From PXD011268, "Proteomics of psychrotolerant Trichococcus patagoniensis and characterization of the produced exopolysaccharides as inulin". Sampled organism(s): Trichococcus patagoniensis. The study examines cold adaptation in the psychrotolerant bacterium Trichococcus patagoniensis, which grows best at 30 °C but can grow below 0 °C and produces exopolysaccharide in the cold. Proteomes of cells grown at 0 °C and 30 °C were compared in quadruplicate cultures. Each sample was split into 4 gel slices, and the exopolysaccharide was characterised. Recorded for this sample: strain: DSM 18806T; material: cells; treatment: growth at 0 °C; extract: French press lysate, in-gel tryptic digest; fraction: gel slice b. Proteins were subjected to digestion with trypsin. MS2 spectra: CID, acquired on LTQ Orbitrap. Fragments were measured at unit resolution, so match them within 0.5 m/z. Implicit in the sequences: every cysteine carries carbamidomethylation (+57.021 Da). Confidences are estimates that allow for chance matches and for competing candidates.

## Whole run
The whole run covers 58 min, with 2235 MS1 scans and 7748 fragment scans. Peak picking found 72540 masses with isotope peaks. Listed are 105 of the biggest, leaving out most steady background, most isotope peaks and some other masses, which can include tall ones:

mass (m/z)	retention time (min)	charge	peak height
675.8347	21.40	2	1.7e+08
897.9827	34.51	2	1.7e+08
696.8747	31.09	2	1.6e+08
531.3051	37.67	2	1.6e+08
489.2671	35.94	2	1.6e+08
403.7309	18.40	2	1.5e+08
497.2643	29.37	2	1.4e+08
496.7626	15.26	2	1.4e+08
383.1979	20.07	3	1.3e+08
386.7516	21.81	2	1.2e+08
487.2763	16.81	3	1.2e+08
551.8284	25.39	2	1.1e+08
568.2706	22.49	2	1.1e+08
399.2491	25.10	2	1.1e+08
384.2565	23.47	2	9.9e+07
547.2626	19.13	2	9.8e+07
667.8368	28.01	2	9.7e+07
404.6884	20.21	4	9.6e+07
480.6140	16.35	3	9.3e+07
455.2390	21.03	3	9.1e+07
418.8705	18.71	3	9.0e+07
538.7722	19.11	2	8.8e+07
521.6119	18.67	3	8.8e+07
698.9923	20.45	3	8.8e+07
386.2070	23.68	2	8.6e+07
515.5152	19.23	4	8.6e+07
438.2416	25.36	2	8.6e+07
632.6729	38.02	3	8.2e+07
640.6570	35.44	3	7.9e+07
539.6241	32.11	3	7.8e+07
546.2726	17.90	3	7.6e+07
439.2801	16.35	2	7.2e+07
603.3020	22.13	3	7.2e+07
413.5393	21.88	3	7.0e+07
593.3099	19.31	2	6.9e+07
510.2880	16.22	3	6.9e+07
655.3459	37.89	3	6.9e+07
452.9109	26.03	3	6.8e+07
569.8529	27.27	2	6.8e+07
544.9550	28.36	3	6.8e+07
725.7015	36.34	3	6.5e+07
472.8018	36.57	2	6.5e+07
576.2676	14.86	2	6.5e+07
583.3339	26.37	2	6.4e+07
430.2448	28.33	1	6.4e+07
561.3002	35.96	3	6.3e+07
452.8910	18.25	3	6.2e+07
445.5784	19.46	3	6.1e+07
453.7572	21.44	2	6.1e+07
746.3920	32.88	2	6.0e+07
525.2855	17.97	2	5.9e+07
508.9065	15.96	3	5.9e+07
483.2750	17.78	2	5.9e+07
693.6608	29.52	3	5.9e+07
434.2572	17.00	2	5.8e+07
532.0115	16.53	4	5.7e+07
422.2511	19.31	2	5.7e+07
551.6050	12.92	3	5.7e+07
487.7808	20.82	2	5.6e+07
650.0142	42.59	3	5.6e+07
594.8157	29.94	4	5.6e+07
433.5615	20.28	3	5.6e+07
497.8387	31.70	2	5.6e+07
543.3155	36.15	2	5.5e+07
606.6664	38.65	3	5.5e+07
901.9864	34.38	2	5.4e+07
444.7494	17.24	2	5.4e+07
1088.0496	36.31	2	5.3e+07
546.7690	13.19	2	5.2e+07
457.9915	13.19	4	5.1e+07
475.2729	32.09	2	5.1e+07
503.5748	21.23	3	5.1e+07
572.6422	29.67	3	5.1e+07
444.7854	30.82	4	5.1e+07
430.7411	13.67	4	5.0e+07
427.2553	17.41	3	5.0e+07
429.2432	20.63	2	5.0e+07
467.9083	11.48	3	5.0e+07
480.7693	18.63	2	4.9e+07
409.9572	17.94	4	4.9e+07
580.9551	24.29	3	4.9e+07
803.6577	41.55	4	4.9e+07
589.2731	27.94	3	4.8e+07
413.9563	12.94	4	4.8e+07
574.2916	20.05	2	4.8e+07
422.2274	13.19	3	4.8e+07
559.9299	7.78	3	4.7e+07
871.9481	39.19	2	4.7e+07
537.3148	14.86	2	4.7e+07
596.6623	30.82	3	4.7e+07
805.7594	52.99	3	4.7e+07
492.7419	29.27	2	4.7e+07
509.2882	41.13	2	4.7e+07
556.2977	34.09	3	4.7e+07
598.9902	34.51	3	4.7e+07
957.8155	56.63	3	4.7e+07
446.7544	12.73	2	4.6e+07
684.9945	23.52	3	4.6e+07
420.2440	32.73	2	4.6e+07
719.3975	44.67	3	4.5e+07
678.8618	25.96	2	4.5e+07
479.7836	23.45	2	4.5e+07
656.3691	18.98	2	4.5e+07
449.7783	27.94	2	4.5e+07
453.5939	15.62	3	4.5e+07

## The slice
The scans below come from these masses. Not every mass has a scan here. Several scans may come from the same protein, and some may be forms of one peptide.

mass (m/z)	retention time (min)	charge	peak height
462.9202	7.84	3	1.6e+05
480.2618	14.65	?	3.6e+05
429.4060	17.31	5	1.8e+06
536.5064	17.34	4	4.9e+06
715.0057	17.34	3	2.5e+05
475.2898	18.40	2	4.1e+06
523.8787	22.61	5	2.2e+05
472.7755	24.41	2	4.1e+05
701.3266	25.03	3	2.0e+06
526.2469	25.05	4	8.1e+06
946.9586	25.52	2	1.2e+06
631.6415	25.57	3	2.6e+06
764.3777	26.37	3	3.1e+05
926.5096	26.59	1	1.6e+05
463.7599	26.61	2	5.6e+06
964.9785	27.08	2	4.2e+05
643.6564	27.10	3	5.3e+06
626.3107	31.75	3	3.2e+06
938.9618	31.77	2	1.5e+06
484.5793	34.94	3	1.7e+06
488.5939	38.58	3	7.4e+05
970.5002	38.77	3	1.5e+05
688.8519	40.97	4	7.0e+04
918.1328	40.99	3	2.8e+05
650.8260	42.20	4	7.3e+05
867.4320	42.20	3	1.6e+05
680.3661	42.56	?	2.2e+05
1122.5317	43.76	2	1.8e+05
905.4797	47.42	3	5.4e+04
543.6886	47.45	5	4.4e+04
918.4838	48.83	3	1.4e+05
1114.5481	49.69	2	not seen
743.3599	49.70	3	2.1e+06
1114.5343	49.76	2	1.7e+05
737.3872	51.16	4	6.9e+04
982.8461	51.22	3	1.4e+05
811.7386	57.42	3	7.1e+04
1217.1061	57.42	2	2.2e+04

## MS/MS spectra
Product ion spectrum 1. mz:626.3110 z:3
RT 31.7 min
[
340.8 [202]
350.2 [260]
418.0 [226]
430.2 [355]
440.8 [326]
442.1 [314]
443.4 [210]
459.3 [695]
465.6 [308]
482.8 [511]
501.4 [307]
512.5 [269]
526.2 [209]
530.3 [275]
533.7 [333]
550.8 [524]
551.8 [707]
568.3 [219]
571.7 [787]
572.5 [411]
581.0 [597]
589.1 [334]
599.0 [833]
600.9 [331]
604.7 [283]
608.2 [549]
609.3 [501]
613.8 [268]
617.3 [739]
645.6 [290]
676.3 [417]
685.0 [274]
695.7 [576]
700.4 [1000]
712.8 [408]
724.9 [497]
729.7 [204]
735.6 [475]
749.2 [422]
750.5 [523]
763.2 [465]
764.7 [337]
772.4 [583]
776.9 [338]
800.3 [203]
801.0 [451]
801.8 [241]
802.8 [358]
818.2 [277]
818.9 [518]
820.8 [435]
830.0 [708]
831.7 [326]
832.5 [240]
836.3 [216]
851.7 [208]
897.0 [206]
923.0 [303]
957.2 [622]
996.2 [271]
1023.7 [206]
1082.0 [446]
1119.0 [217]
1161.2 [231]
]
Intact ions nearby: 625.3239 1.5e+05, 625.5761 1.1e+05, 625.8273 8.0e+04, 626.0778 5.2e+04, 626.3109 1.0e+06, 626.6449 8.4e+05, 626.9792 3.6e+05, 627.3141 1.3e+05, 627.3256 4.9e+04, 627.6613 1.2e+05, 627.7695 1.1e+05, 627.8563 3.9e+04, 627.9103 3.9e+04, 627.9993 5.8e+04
Assignments: 459.3: y4; 530.3: y5 +A; 617.3: y6 +S; 550.8: y11++; 608.2: y12++ +N; 772.4: y15++ +PMT; 830.0: y16++ +D; 512.5: y5-H2O; 800.3: b16-H2O++
Call: AFDPMTNAPSEVSAAQLK
Estimated probability: 0.90

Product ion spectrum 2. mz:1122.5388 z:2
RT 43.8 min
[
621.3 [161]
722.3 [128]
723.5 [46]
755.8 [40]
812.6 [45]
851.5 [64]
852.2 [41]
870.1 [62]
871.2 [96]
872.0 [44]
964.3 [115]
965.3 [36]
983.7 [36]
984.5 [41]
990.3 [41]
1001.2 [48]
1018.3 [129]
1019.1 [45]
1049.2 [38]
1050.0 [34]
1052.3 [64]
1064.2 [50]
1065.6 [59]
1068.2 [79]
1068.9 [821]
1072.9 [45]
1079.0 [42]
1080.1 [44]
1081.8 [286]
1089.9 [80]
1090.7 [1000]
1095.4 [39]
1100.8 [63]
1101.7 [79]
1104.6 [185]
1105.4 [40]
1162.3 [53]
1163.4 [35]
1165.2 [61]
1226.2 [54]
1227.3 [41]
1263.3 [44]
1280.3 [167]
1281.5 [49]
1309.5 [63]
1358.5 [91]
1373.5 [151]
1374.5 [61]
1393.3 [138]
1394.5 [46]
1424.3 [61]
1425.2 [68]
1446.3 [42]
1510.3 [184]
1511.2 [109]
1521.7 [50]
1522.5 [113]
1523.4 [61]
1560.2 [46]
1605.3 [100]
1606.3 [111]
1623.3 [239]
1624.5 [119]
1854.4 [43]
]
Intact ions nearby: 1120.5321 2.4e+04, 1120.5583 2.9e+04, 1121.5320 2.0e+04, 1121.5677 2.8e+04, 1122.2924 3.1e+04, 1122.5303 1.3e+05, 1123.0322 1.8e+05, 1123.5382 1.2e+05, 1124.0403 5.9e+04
Assignments: 621.3: y5; 722.3: y6 +T; 851.5: y7 +E; 964.3: y8 +I; 1373.5: y11 +FM[+15.9949]D; 1510.3: y12 +H; 755.8: y12++; 871.2: b7; 1018.3: b8 +F; 1165.2: b9 +M[+15.9949]; 1280.3: b10 +D; 1393.3: b11 +I; 1522.5: b12 +E; 1001.2: b8-NH3; 1263.3: b10-NH3; 990.3: a8; 1623.3: b13 or y13; 723.5: y6 isotope; 872.0: b7 isotope; 965.3: y8 isotope; 1374.5: y11 isotope; 1511.2: y12 isotope; 1523.4: b12 isotope
Call: NYLDDLHFM[+15.9949]DIETPYLTK
Estimated probability: 0.99

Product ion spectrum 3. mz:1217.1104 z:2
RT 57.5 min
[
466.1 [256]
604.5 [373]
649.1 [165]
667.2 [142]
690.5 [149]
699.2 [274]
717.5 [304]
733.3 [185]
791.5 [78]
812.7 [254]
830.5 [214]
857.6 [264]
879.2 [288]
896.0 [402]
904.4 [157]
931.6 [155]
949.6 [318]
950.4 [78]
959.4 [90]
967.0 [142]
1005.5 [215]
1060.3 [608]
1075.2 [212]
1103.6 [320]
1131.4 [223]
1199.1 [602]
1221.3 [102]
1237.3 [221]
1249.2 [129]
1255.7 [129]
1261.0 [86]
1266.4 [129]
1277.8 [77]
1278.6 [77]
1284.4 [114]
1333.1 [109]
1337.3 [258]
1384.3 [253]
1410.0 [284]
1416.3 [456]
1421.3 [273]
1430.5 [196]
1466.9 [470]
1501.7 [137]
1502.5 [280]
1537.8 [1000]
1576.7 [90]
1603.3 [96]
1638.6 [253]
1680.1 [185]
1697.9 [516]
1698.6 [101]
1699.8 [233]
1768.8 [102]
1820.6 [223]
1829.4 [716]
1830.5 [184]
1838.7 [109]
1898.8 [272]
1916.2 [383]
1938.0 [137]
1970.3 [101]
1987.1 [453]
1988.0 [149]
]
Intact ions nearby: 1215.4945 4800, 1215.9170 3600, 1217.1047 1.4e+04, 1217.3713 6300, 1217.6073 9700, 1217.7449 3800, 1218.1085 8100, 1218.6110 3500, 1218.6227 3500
Assignments: 604.5: y6; 717.5: y7 +I; 830.5: y8 +I; 931.6: y9 +T; 1060.3: y10 +E; 1131.4: y11 +A; 690.5: y13++ +TF; 1466.9: y14 +S; 1537.8: y15 +A; 1638.6: y16 +T; 1838.7: y18 +AE; 1938.0: y19 +V; 896.0: b8; 1502.5: b14; 649.1: b6-NH3; 879.2: b8-NH3; 1284.4: b12-H2O; 1698.6: b16-H2O; 1898.8: b18-H2O
Call: YAM[+15.9949]NVAETASTFAETIISAATVR
Estimated probability: 0.99

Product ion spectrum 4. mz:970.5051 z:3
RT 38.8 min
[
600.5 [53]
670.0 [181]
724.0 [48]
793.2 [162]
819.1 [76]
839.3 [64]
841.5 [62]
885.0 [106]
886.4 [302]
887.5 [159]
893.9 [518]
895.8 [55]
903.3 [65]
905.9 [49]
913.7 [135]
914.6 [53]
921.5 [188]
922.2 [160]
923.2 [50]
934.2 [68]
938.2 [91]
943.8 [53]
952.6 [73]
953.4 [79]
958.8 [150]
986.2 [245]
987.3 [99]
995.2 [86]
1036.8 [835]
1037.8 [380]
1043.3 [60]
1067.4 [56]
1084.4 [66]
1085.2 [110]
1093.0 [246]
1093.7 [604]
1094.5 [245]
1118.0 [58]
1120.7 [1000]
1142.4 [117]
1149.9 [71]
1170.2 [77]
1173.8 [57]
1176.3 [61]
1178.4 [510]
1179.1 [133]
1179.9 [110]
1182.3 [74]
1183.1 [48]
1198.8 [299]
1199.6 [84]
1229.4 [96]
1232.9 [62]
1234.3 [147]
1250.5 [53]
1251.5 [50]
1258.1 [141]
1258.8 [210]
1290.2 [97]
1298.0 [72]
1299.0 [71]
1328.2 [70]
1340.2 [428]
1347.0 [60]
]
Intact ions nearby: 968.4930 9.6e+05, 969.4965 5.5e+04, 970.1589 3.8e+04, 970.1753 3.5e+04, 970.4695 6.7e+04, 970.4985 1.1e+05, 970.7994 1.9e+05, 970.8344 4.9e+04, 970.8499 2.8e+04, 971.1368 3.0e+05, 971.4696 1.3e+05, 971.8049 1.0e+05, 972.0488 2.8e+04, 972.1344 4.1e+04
Assignments: 886.4: y16++; 922.2: y17++ +A; 1036.8: y19++ +TE; 1093.7: y20++ +L; 1178.4: y22++ +GL; 1258.8: y23++ +C; 1340.2: y24++ +Y; 893.9: y24+++; 1067.4: b9; 1290.2: b24++; 841.5: y6-NH3
Call: TEYCGLLTEASVGQTVVAN[+0.9840]GWVNKRR
Estimated probability: 0.45
Runners-up: TEYCGLLTEASVGQTVVANGWVNKRR picked at isotope +1 [0.35]; TEYCGLLTEASVGQTVVANGWVN[+0.9840]KRR [0.10]

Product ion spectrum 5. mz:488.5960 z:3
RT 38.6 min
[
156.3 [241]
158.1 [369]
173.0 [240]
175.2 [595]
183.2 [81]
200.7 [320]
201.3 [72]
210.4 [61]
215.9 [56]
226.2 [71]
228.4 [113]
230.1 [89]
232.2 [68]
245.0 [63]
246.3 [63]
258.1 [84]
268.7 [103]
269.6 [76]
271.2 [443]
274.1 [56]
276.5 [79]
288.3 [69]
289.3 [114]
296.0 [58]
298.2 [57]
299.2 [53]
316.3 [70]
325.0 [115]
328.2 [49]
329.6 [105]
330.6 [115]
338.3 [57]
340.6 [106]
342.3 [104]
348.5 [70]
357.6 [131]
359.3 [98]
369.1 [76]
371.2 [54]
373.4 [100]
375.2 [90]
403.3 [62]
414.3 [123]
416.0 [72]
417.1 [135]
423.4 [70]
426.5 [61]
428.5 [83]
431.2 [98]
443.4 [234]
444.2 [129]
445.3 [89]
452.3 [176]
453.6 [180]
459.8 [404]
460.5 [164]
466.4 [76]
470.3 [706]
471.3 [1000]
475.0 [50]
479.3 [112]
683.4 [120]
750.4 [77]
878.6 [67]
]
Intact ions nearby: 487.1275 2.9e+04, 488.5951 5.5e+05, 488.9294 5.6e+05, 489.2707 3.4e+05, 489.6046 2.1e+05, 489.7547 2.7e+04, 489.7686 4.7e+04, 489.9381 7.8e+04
Assignments: -
Call: unassigned

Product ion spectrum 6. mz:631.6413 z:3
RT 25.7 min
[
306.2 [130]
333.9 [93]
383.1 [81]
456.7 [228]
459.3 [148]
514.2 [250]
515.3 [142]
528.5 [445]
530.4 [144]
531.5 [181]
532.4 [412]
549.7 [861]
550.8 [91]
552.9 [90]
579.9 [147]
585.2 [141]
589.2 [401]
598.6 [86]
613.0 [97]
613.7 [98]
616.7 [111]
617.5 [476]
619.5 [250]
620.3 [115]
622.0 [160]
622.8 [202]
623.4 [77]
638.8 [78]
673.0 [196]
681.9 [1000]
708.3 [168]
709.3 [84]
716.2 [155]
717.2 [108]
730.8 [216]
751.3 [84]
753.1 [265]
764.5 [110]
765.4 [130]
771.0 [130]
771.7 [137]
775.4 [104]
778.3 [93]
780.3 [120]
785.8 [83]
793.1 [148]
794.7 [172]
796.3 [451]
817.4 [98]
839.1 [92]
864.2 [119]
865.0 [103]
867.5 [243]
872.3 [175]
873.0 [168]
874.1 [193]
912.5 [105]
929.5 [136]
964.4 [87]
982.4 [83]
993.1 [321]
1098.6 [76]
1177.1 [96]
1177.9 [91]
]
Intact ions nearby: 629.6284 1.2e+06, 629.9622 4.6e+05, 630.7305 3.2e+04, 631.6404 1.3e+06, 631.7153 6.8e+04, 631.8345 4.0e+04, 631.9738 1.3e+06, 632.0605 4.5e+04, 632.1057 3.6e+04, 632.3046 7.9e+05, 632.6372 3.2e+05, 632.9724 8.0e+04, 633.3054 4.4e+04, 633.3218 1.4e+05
Compared with scan 1, this peptide measures about 15.99 Da heavier. The peaks in common include that scan's y4, y5 and y6. Shifted by that mass, divided by the ion's charge: that scan's y15++ to 780.3.
Assignments: 459.3: y4; 530.4: y5 +A; 617.5: y6 +S; 780.3: y15++; 793.1: b7; 864.2: b8 +A; 589.2: b11++ +PSE; 638.8: b12++ +V; 817.4: b16++; 874.1: b17++ +L; 775.4: b7-H2O; 306.2: a3
Call: AFDPM[+15.9949]TNAPSEVSAAQLK
Estimated probability: 0.90

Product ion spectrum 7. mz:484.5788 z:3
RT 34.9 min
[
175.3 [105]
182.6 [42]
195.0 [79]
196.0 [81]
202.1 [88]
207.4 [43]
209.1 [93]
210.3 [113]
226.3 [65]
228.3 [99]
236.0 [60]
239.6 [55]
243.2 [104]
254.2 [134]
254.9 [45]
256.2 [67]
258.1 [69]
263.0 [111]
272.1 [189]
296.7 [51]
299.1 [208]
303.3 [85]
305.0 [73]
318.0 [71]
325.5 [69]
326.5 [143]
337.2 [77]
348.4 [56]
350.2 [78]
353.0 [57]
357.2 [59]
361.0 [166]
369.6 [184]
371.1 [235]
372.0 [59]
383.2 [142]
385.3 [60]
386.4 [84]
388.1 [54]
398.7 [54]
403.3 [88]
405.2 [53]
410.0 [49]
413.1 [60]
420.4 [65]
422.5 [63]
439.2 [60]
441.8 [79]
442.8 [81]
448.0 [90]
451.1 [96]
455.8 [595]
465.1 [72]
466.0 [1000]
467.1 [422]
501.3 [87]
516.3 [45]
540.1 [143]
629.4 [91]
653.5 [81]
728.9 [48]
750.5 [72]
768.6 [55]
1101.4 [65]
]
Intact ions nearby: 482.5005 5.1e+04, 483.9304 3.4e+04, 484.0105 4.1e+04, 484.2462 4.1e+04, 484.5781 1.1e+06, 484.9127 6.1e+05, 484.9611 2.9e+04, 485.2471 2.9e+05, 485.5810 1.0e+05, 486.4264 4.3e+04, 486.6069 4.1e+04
Assignments: -
Call: unidentified

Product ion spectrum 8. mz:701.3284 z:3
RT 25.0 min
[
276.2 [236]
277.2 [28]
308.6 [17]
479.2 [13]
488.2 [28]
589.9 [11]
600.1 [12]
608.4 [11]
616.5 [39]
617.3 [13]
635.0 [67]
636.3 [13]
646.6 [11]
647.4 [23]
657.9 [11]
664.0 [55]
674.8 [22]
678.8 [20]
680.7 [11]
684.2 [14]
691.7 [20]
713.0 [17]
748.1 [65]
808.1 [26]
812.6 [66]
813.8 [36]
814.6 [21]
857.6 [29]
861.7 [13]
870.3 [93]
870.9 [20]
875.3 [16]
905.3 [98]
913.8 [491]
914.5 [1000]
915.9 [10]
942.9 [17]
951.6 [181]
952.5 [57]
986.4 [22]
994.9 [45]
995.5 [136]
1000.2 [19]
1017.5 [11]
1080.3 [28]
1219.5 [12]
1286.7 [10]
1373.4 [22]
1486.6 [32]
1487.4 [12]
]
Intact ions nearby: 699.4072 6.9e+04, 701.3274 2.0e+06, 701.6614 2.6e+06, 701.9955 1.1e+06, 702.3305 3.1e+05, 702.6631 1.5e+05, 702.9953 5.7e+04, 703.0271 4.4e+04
Assignments: 276.2: y2 +TR; 488.2: y4 +PD; 616.5: y5 +K; 748.1: y13++; 812.6: y14++ +E; 870.3: y15++ +D; 951.6: y16++ +Y; 994.9: y17++ +S; 664.0: y17+++; 1080.3: b9; 1486.6: b13; 808.1: b14++ +K; 913.8: b16++ +PD; 905.3: b16-H2O++ or b16-NH3++; 617.3: y5 isotope; 1487.4: b13 isotope
Call: ISYDEAMNRFGSDKPDTR
Estimated probability: 0.99

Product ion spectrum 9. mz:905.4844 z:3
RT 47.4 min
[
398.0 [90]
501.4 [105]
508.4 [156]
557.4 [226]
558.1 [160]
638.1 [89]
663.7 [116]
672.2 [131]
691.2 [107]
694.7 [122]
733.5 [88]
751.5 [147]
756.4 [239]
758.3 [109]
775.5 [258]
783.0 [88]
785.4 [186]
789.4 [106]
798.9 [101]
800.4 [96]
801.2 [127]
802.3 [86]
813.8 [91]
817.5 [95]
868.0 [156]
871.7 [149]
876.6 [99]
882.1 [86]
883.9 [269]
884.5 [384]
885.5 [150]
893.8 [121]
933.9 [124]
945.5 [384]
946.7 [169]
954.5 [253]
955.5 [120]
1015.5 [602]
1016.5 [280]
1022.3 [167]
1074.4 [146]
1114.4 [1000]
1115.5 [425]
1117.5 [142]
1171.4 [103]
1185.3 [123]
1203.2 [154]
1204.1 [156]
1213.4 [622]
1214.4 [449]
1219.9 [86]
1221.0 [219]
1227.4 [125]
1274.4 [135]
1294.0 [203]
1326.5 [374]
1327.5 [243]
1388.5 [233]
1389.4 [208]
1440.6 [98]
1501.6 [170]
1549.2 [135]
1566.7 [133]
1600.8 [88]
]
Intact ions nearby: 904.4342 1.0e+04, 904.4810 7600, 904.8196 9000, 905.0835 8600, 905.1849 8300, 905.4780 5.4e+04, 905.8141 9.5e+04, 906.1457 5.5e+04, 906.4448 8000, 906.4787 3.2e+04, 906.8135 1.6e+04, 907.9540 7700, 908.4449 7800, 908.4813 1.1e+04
Assignments: 775.5: y6; 945.5: y8 +GI; 1074.4: y9 +E; 1274.4: y11 +AE; 1388.5: y12 +N; 694.7: y12++; 1501.6: y13 +L; 751.5: y13++; 1600.8: y14 +V; 1022.3: y18++; 882.1: y23+++; 557.4: b5; 672.2: b6 +D; 785.4: b7 +I; 884.5: b8 +V; 1015.5: b9 +M; 508.4: b9++; 1114.4: b10 +V; 1213.4: b11 +V; 1326.5: b12 +L; 663.7: b12++; 1440.6: b13 +N; 756.4: b14++ +A; 1221.0: b22++; 758.3: y6-NH3; 876.6: b16-H2O++; 801.2: y14++ or y21+++; 1016.5: b9 isotope; 1115.5: b10 isotope; 1214.4: b11 isotope; 1327.5: b12 isotope; 1389.4: y12 isotope
Call: AIERSDIVMVVLNAEEGIQEQDKK
Estimated probability: 0.90

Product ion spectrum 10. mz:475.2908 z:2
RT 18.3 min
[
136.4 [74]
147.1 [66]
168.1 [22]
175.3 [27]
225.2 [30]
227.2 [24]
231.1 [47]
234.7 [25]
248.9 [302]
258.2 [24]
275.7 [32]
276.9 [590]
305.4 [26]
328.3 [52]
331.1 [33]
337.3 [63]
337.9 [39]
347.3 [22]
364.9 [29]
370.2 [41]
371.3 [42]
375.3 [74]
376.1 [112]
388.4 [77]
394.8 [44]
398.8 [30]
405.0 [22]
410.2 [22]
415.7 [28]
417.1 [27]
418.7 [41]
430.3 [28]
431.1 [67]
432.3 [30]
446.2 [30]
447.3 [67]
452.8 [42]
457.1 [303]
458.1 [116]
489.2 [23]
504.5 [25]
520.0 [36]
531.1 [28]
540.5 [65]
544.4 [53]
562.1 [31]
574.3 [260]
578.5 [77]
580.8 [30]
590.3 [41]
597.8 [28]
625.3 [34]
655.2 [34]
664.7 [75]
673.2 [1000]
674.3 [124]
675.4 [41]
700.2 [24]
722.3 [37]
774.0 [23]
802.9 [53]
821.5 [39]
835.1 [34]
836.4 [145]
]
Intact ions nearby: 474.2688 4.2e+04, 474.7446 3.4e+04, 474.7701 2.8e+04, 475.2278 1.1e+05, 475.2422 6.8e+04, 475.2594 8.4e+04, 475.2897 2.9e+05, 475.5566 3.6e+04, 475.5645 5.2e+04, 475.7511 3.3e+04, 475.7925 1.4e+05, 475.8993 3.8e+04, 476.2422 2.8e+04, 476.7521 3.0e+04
Assignments: 147.1: y1 +K; 574.3: y5; 673.2: y6 +V; 836.4: y7 +Y; 276.9: b2 +LY; 376.1: b3 +V; 447.3: b4 +A; 562.1: b5 +D; 370.2: y3-H2O; 248.9: a2; 674.3: y6 isotope
Call: LYVADLKK
Estimated probability: 0.99

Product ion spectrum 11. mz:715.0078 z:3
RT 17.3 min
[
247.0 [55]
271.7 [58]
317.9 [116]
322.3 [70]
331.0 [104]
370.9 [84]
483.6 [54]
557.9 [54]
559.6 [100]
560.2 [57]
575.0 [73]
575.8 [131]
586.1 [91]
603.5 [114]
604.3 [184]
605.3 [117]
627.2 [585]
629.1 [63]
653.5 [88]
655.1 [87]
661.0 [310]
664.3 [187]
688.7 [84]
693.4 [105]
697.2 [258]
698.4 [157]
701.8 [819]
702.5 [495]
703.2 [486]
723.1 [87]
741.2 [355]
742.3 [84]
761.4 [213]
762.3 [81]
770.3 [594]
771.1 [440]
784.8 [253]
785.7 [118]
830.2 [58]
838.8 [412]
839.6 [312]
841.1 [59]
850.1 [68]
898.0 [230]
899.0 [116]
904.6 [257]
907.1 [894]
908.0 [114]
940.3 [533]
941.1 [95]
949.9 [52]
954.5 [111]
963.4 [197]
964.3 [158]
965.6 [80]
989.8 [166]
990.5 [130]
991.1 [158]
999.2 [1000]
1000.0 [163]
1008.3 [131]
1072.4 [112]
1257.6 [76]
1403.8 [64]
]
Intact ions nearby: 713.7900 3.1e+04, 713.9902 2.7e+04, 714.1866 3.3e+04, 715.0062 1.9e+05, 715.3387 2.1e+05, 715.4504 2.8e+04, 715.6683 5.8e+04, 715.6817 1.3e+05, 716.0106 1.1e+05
Assignments: 653.5: y11++; 701.8: y12++ +P; 770.3: y13++ +H; 838.8: y14++ +H; 904.6: y15++ +M; 603.5: y15+++; 940.3: y16++ +A; 627.2: y16+++; 661.0: y17+++ +T; 604.3: b5; 741.2: b6 +H; 784.8: b13++; 907.1: b15++ +ED; 963.4: b16++ +L; 999.2: b17++ +A; 761.4: y13-H2O++; 586.1: b5-H2O; 898.0: b15-H2O++; 954.5: b16-H2O++; 742.3: b6 isotope
Call: YTAMHHPFTRPNDEDLAK
Estimated probability: 0.99

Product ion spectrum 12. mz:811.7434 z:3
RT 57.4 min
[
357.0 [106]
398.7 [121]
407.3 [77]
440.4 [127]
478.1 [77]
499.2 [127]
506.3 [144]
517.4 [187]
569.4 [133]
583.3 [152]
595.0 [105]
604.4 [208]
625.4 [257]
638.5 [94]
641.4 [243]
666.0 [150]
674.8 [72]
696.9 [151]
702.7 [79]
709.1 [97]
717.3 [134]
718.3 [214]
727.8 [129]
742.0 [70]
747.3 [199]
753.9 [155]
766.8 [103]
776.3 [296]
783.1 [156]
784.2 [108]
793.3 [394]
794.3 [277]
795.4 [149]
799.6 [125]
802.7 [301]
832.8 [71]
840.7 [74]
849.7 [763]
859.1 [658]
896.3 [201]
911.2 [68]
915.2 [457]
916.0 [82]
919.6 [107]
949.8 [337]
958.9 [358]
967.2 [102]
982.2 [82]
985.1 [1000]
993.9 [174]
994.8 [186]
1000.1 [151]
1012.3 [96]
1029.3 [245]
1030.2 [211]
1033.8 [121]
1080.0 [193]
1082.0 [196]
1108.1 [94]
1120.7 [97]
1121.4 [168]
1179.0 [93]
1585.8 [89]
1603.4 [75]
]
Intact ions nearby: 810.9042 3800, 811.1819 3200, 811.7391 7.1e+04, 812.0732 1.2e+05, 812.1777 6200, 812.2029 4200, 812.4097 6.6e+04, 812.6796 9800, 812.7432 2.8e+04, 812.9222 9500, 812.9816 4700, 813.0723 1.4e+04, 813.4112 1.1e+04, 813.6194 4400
Same neutral mass as scan 3, in a different charge state and at about the same time. The peaks in common include that scan's b8, y6 and y7.
Assignments: 517.4: y5; 604.4: y6 +S; 717.3: y7 +I; 896.3: b8; 967.2: b9 +A; 802.7: b15++; 859.1: b16++ +I; 915.2: b17++ +I; 958.9: b18++ +S; 994.8: b19++ +A; 499.2: y5-H2O; 911.2: y18-H2O++; 478.1: b4-H2O; 569.4: b11-H2O++; 793.3: b15-H2O++; 949.8: b18-H2O++
Call: YAM[+15.9949]NVAETASTFAETIISAATVR
Estimated probability: 0.90

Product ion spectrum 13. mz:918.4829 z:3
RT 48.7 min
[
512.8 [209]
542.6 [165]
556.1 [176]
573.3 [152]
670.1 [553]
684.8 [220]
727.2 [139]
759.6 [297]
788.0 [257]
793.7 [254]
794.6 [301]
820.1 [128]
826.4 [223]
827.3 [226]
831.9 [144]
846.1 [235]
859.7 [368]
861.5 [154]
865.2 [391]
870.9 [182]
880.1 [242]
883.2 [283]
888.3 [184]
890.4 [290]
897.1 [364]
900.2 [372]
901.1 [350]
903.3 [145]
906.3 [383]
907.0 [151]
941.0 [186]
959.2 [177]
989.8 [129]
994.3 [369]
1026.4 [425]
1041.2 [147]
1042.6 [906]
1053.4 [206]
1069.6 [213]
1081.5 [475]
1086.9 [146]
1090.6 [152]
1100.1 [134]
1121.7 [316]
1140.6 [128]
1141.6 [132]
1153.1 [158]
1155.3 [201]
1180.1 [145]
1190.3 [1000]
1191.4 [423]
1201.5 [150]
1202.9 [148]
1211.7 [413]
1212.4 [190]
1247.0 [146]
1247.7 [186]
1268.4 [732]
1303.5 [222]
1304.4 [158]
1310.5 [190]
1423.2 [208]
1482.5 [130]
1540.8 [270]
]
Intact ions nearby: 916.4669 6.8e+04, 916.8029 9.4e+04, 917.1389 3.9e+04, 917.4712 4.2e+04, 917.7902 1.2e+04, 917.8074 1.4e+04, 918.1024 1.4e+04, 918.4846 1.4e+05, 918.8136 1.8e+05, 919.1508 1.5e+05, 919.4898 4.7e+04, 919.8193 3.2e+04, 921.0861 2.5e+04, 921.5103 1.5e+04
Assignments: 573.3: y5; 759.6: y7 +SV; 888.3: y8 +E; 959.2: y9 +A; 1201.5: y11 +IE; 1042.6: y20++; 556.1: b5; 670.1: b6 +N; 1310.5: b13; 1212.4: b23++; 1202.9: b23-H2O++; 994.3: b9 or y19++
Call: EANQINPNIGTGTIEIEAESVEILAK
Estimated probability: 0.90

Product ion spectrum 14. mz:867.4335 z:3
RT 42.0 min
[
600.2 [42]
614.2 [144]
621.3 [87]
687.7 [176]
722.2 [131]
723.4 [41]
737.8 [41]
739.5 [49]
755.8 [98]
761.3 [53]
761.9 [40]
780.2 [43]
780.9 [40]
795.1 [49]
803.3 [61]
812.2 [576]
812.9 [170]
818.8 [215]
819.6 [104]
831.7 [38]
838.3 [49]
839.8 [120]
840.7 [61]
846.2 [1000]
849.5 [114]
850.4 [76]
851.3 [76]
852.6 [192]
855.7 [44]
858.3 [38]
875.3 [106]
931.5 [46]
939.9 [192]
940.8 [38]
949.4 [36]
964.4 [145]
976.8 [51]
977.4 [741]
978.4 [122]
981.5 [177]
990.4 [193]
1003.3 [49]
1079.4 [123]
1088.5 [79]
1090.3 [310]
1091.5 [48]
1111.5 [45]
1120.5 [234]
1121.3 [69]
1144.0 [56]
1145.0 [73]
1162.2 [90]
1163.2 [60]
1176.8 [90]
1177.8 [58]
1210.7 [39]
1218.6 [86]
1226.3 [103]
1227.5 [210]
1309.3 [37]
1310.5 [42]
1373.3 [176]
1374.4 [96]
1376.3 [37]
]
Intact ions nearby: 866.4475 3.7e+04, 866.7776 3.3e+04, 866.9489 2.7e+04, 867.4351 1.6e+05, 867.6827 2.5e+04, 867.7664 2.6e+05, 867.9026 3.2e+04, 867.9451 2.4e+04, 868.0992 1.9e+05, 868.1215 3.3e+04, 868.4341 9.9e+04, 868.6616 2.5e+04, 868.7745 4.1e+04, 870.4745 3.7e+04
Against scan 2, this peptide measures about 356.22 Da heavier. Recurring here: that scan's y5, y6, y8 and y12++. Moved by the same mass: scan 2's b7 to 1227.5 (b10 here).
Assignments: 621.3: y5; 722.2: y6 +T; 964.4: y8 +IE; 1079.4: y9 +D; 1226.3: y10 +M[+15.9949]; 755.8: y12++ +HF; 812.2: y13++ +L; 977.4: b8; 1090.3: b9 +L; 1227.5: b10 +H; 761.3: b12++ +FM[+15.9949]; 875.3: b14++ +DI; 939.9: b15++ +E; 990.4: b16++ +T; 1120.5: b18++ +PY; 1176.8: b19++ +L; 981.5: b16-H2O++; 1218.6: b20-H2O++; 614.2: b10++ or y10++; 687.7: b11++ or y11++; 818.8: b13++ or b20+++; 723.4: y6 isotope; 978.4: b8 isotope
Call: TVRNYLDDLHFM[+15.9949]DIETPYLTK
Estimated probability: 0.99

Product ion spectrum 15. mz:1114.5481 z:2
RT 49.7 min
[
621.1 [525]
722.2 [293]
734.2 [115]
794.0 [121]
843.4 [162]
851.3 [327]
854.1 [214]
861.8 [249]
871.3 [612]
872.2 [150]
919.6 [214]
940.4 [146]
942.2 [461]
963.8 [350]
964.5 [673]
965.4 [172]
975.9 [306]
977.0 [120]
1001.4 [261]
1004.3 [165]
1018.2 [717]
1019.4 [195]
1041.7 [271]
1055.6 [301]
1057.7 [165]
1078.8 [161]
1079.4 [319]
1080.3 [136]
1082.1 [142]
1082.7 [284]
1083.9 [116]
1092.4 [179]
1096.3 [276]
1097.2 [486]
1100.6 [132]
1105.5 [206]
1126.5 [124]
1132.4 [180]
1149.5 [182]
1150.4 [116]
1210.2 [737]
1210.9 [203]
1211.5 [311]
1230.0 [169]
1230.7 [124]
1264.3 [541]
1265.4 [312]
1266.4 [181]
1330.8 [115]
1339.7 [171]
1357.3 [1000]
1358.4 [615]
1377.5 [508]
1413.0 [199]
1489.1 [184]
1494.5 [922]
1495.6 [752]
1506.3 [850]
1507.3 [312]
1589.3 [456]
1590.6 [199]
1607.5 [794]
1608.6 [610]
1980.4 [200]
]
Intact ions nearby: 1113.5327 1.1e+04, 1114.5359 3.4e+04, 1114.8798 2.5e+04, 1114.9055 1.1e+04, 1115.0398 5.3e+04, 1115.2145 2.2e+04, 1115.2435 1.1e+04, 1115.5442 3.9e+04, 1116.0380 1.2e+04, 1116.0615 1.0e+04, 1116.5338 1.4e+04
Against scan 2, the neutral mass is about 15.98 Da lighter. Shared peaks include that scan's b7, b8, y6, y7 and y8. Moved by the same mass: that scan's b9 to 1149.5, b10 to 1264.3, b11 to 1377.5, b12 to 1506.3, y11 to 1357.3.
Assignments: 722.2: y6; 851.3: y7 +E; 964.5: y8 +I; 1079.4: y9 +D; 1210.2: y10 +M; 1357.3: y11 +F; 1494.5: y12 +H; 861.8: y14++ +DL; 919.6: y15++ +D; 975.9: y16++ +L; 734.2: b6; 871.3: b7 +H; 1018.2: b8 +F; 1149.5: b9 +M; 1264.3: b10 +D; 1377.5: b11 +I; 1506.3: b12 +E; 854.1: b7-NH3; 1001.4: b8-NH3; 1132.4: b9-NH3; 621.1: y5 or b5; 1607.5: y13 or b13; 1105.5: prec-H2O++; 872.2: b7 isotope; 965.4: y8 isotope; 1080.3: y9 isotope; 1150.4: b9 isotope; 1265.4: b10 isotope; 1358.4: y11 isotope; 1495.6: y12 isotope; 1507.3: b12 isotope
Call: NYLDDLHFMDIETPYLTK
Estimated probability: 0.90

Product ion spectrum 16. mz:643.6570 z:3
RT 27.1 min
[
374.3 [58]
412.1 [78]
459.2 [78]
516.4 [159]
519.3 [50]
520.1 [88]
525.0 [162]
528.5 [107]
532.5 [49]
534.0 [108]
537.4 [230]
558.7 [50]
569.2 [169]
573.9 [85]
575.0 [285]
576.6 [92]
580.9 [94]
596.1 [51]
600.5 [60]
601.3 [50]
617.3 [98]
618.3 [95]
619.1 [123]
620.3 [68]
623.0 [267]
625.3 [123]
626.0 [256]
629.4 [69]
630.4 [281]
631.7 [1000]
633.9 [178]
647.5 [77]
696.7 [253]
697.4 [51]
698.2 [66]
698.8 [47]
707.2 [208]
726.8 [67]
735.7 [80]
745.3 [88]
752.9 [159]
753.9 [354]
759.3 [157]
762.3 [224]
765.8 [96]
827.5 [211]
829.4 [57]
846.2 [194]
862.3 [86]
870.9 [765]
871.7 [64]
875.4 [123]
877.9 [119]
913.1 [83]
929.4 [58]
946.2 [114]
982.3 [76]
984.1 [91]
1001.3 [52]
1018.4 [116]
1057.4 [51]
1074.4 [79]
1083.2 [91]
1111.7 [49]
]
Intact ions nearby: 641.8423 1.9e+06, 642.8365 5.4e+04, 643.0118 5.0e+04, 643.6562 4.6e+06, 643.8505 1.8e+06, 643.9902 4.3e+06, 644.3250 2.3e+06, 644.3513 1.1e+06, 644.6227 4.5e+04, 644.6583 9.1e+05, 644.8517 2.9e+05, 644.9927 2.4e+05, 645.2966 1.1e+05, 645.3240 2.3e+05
Assignments: 459.2: y4; 516.4: y5 +G; 630.4: y6 +N; 759.3: y7 +E; 1018.4: y10 +ATS; 573.9: y11++ +K; 647.5: y12++ +F; 753.9: y14++ +NV; 827.5: y15++ +F; 870.9: y16++ +S; 537.4: b5; 982.3: b9; 707.2: b13++; 877.9: b17++; 829.4: y8-NH3; 519.3: b5-H2O
Call: TSSFNVFKATSENGGQVR
Estimated probability: 0.99

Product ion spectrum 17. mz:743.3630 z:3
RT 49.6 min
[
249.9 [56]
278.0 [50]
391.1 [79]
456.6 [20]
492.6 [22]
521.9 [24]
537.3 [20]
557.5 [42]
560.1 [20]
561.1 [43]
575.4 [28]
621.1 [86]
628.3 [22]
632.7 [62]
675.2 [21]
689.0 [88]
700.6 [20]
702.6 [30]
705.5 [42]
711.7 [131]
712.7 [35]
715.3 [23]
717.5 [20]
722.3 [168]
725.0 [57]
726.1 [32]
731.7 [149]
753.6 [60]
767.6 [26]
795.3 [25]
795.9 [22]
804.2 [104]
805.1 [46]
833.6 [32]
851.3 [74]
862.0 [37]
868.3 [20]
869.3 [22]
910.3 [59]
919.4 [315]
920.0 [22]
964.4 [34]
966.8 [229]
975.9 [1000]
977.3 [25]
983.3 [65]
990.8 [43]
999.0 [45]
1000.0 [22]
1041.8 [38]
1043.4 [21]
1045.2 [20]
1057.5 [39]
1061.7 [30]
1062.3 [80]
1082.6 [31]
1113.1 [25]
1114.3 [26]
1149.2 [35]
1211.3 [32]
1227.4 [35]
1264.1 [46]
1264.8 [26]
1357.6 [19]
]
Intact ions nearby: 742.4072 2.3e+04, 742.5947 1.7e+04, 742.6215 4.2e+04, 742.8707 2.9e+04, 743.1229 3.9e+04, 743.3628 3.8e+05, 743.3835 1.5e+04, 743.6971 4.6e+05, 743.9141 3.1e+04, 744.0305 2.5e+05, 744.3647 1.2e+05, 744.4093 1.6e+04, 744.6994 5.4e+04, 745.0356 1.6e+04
The same neutral mass as scan 15, in a different charge state and at about the same time. The peaks in common include scan 15's y6, y7, y8, y11, y14++, y15++ and y16++.
Assignments: 722.3: y6; 851.3: y7 +E; 964.4: y8 +I; 1357.6: y11 +FMD; 862.0: y14++ +DLH; 919.4: y15++ +D; 975.9: y16++ +L; 1057.5: y17++ +Y; 278.0: b2 +NY; 391.1: b3 +L; 621.1: b5 +DD; 632.7: b10++; 689.0: b11++ +I; 753.6: b12++ +E; 990.8: b16++; 1062.3: y9-NH3; 966.8: y16-H2O++; 249.9: a2; 804.2: b13++ or y13++
Call: NYLDDLHFMDIETPYLTK
Estimated probability: 0.99

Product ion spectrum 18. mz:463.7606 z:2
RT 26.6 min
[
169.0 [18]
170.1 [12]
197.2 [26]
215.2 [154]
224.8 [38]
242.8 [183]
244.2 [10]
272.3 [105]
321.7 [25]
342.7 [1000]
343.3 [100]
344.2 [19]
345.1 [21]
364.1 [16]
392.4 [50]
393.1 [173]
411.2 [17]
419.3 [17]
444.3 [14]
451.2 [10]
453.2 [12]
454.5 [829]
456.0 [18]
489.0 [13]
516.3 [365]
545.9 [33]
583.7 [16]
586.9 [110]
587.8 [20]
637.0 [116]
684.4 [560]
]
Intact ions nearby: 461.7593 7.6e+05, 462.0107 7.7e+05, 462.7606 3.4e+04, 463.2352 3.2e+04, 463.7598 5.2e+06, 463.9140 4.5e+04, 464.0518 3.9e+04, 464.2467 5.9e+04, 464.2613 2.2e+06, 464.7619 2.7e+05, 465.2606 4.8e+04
Assignments: 272.3: y2 +PR; 516.3: y4 +PF; 684.4: y6 +PA; 342.7: y6++; 393.1: b4-H2O; 215.2: a2; 454.5: prec-H2O++
Call: EIPAPFPR
Estimated probability: 0.99

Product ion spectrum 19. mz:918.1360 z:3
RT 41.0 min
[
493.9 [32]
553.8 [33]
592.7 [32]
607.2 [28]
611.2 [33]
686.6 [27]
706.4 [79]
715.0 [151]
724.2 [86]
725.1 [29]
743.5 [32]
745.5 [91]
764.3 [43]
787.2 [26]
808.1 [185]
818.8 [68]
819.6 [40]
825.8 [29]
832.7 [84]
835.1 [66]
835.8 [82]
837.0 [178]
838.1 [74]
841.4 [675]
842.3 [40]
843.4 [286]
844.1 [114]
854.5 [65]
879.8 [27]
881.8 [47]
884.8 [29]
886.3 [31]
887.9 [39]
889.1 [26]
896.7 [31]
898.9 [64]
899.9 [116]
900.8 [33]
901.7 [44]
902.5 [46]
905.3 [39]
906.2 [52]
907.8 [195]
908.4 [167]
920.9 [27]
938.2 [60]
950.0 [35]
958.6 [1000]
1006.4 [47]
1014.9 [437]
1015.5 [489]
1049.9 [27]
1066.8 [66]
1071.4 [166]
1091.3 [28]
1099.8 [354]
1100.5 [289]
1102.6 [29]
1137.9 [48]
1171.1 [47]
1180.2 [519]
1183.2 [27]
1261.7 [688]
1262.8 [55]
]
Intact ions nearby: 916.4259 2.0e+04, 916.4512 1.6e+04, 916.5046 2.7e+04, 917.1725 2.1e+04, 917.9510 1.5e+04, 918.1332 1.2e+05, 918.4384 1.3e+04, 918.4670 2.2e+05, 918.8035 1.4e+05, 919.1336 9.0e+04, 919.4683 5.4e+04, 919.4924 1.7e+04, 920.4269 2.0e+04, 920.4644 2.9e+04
Assignments: 686.6: y12++; 808.1: y15++ +SVG; 843.4: y16++ +A; 907.8: y17++ +E; 958.6: y18++ +T; 1015.5: y19++ +L; 1071.4: y20++ +L; 1099.8: y21++ +G; 1180.2: y22++ +C; 1261.7: y23++ +Y; 841.4: y23+++; 611.2: b5; 724.2: b6 +L; 715.0: y13++ or y20+++; 725.1: b6 isotope
Call: TEYCGLLTEASVGQTVVANGWVNKR
Estimated probability: 0.99

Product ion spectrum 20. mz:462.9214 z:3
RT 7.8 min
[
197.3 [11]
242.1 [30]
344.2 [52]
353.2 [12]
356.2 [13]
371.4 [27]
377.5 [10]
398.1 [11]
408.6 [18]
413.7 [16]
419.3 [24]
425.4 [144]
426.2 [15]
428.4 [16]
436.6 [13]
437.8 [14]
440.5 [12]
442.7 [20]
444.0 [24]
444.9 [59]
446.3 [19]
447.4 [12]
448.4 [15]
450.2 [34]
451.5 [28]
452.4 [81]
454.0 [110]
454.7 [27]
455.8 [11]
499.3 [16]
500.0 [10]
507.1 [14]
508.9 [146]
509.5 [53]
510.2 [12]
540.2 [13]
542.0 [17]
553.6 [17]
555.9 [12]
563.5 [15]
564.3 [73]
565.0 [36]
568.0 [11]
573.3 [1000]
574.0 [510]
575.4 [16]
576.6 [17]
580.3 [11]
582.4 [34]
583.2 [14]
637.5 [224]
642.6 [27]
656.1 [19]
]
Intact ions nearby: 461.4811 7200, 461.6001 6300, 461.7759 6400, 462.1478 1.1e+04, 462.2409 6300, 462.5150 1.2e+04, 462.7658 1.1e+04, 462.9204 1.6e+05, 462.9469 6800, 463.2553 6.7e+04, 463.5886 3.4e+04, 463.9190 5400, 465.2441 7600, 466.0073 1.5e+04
Assignments: 573.3: y4; 344.2: y5++ +N; 452.4: y7++ +SE; 508.9: y8++ +I; 637.5: y10++ +KE; 425.4: y10+++; 242.1: b2 +IK
Call: IKEISENQNRR
Estimated probability: 0.99

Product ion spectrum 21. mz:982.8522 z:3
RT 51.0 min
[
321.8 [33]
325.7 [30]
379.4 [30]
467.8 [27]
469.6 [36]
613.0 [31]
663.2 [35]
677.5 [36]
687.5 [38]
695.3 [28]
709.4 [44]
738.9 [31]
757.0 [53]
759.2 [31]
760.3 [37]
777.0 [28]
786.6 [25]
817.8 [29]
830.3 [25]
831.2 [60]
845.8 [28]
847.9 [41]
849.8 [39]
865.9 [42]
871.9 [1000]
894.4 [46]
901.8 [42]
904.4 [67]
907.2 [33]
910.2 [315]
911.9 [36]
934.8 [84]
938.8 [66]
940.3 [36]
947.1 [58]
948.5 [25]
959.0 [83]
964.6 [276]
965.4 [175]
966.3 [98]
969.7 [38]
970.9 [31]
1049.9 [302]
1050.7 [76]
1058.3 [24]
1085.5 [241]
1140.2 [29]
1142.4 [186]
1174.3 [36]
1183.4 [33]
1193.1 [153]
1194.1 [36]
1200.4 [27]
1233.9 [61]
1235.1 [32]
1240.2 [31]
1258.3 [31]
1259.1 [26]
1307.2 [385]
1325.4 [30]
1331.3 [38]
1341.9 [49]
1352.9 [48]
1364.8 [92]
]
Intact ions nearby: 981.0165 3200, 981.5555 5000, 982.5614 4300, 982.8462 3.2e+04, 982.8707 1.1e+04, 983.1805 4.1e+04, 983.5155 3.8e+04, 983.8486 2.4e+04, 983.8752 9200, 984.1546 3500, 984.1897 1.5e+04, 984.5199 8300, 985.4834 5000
Assignments: 1049.9: y20++; 1193.1: y23++ +TNA; 1364.8: y26++ +DPM; 910.2: y26+++; 663.2: b6; 760.3: b7-NH3; 871.9: y25+++ or b25+++; 1085.5: y21++ or b21-H2O++; 1142.4: b22-H2O++ or y22++; 1307.2: y25++ or b25++
Call: AFDPMTNAPSEVSAAQLKELSLKIASLD
Estimated probability: 0.90

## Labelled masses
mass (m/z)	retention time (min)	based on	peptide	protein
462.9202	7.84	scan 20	IKEISENQNRR	der
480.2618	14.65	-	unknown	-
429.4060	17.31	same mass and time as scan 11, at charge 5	YTAMHHPFTRPNDEDLAK	aspS
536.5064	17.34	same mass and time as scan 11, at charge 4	YTAMHHPFTRPNDEDLAK	aspS
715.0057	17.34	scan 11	YTAMHHPFTRPNDEDLAK	aspS
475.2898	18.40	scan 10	LYVADLKK	argG
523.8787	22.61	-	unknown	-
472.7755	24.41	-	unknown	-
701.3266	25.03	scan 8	ISYDEAMNRFGSDKPDTR	aspS
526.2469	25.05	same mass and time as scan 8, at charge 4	ISYDEAMNRFGSDKPDTR	aspS
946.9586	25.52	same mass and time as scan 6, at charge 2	AFDPM[+15.9949]TNAPSEVSAAQLK	aspS
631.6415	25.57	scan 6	AFDPM[+15.9949]TNAPSEVSAAQLK	aspS
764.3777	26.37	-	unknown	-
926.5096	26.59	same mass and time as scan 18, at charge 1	EIPAPFPR	aspS
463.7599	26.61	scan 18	EIPAPFPR	aspS
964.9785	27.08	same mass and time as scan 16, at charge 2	TSSFNVFKATSENGGQVR	aspS
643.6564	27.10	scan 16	TSSFNVFKATSENGGQVR	aspS
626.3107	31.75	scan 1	AFDPMTNAPSEVSAAQLK	aspS
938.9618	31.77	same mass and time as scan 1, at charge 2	AFDPMTNAPSEVSAAQLK	aspS
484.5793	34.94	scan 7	unknown	-
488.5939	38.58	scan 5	unknown	-
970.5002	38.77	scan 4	TEYCGLLTEASVGQTVVAN[+0.9840]GWVNKRR (uncertain)	aspS
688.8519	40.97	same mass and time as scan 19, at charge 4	TEYCGLLTEASVGQTVVANGWVNKR	aspS
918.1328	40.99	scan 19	TEYCGLLTEASVGQTVVANGWVNKR	aspS
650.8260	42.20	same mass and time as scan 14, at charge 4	TVRNYLDDLHFM[+15.9949]DIETPYLTK	aspS
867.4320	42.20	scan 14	TVRNYLDDLHFM[+15.9949]DIETPYLTK	aspS
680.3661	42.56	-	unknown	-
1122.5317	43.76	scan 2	NYLDDLHFM[+15.9949]DIETPYLTK	aspS
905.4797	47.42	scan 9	AIERSDIVMVVLNAEEGIQEQDKK	der
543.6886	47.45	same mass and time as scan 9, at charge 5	AIERSDIVMVVLNAEEGIQEQDKK	der
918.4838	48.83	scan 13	EANQINPNIGTGTIEIEAESVEILAK	aspS
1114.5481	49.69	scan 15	NYLDDLHFMDIETPYLTK	aspS
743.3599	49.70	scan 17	NYLDDLHFMDIETPYLTK	aspS
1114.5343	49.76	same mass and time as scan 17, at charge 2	NYLDDLHFMDIETPYLTK	aspS
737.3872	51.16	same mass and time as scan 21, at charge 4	AFDPMTNAPSEVSAAQLKELSLKIASLD	aspS
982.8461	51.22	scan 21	AFDPMTNAPSEVSAAQLKELSLKIASLD	aspS
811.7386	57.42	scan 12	YAM[+15.9949]NVAETASTFAETIISAATVR	PepF/M3 family oligoendopeptidase (A0A2T5IKJ4)
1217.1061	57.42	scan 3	YAM[+15.9949]NVAETASTFAETIISAATVR	PepF/M3 family oligoendopeptidase (A0A2T5IKJ4)

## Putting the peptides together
- Scans 1, 2, 4, 6, 8, 11, 13, 14, 15, 16, 17, 18, 19 and 21: 11 peptides of Aspartate--tRNA ligase (aspS, A0A2T5IKC0). These scans cover residues 5-30, 82-107, 152-172, 268-293, 307-324, 445-462 and 561-588 of its 588 residues.
- Scans 9 and 20: 2 peptides of GTPase Der (der, A0A2T5ILJ8). These scans cover residues 255-278 and 344-354 of its 437 residues.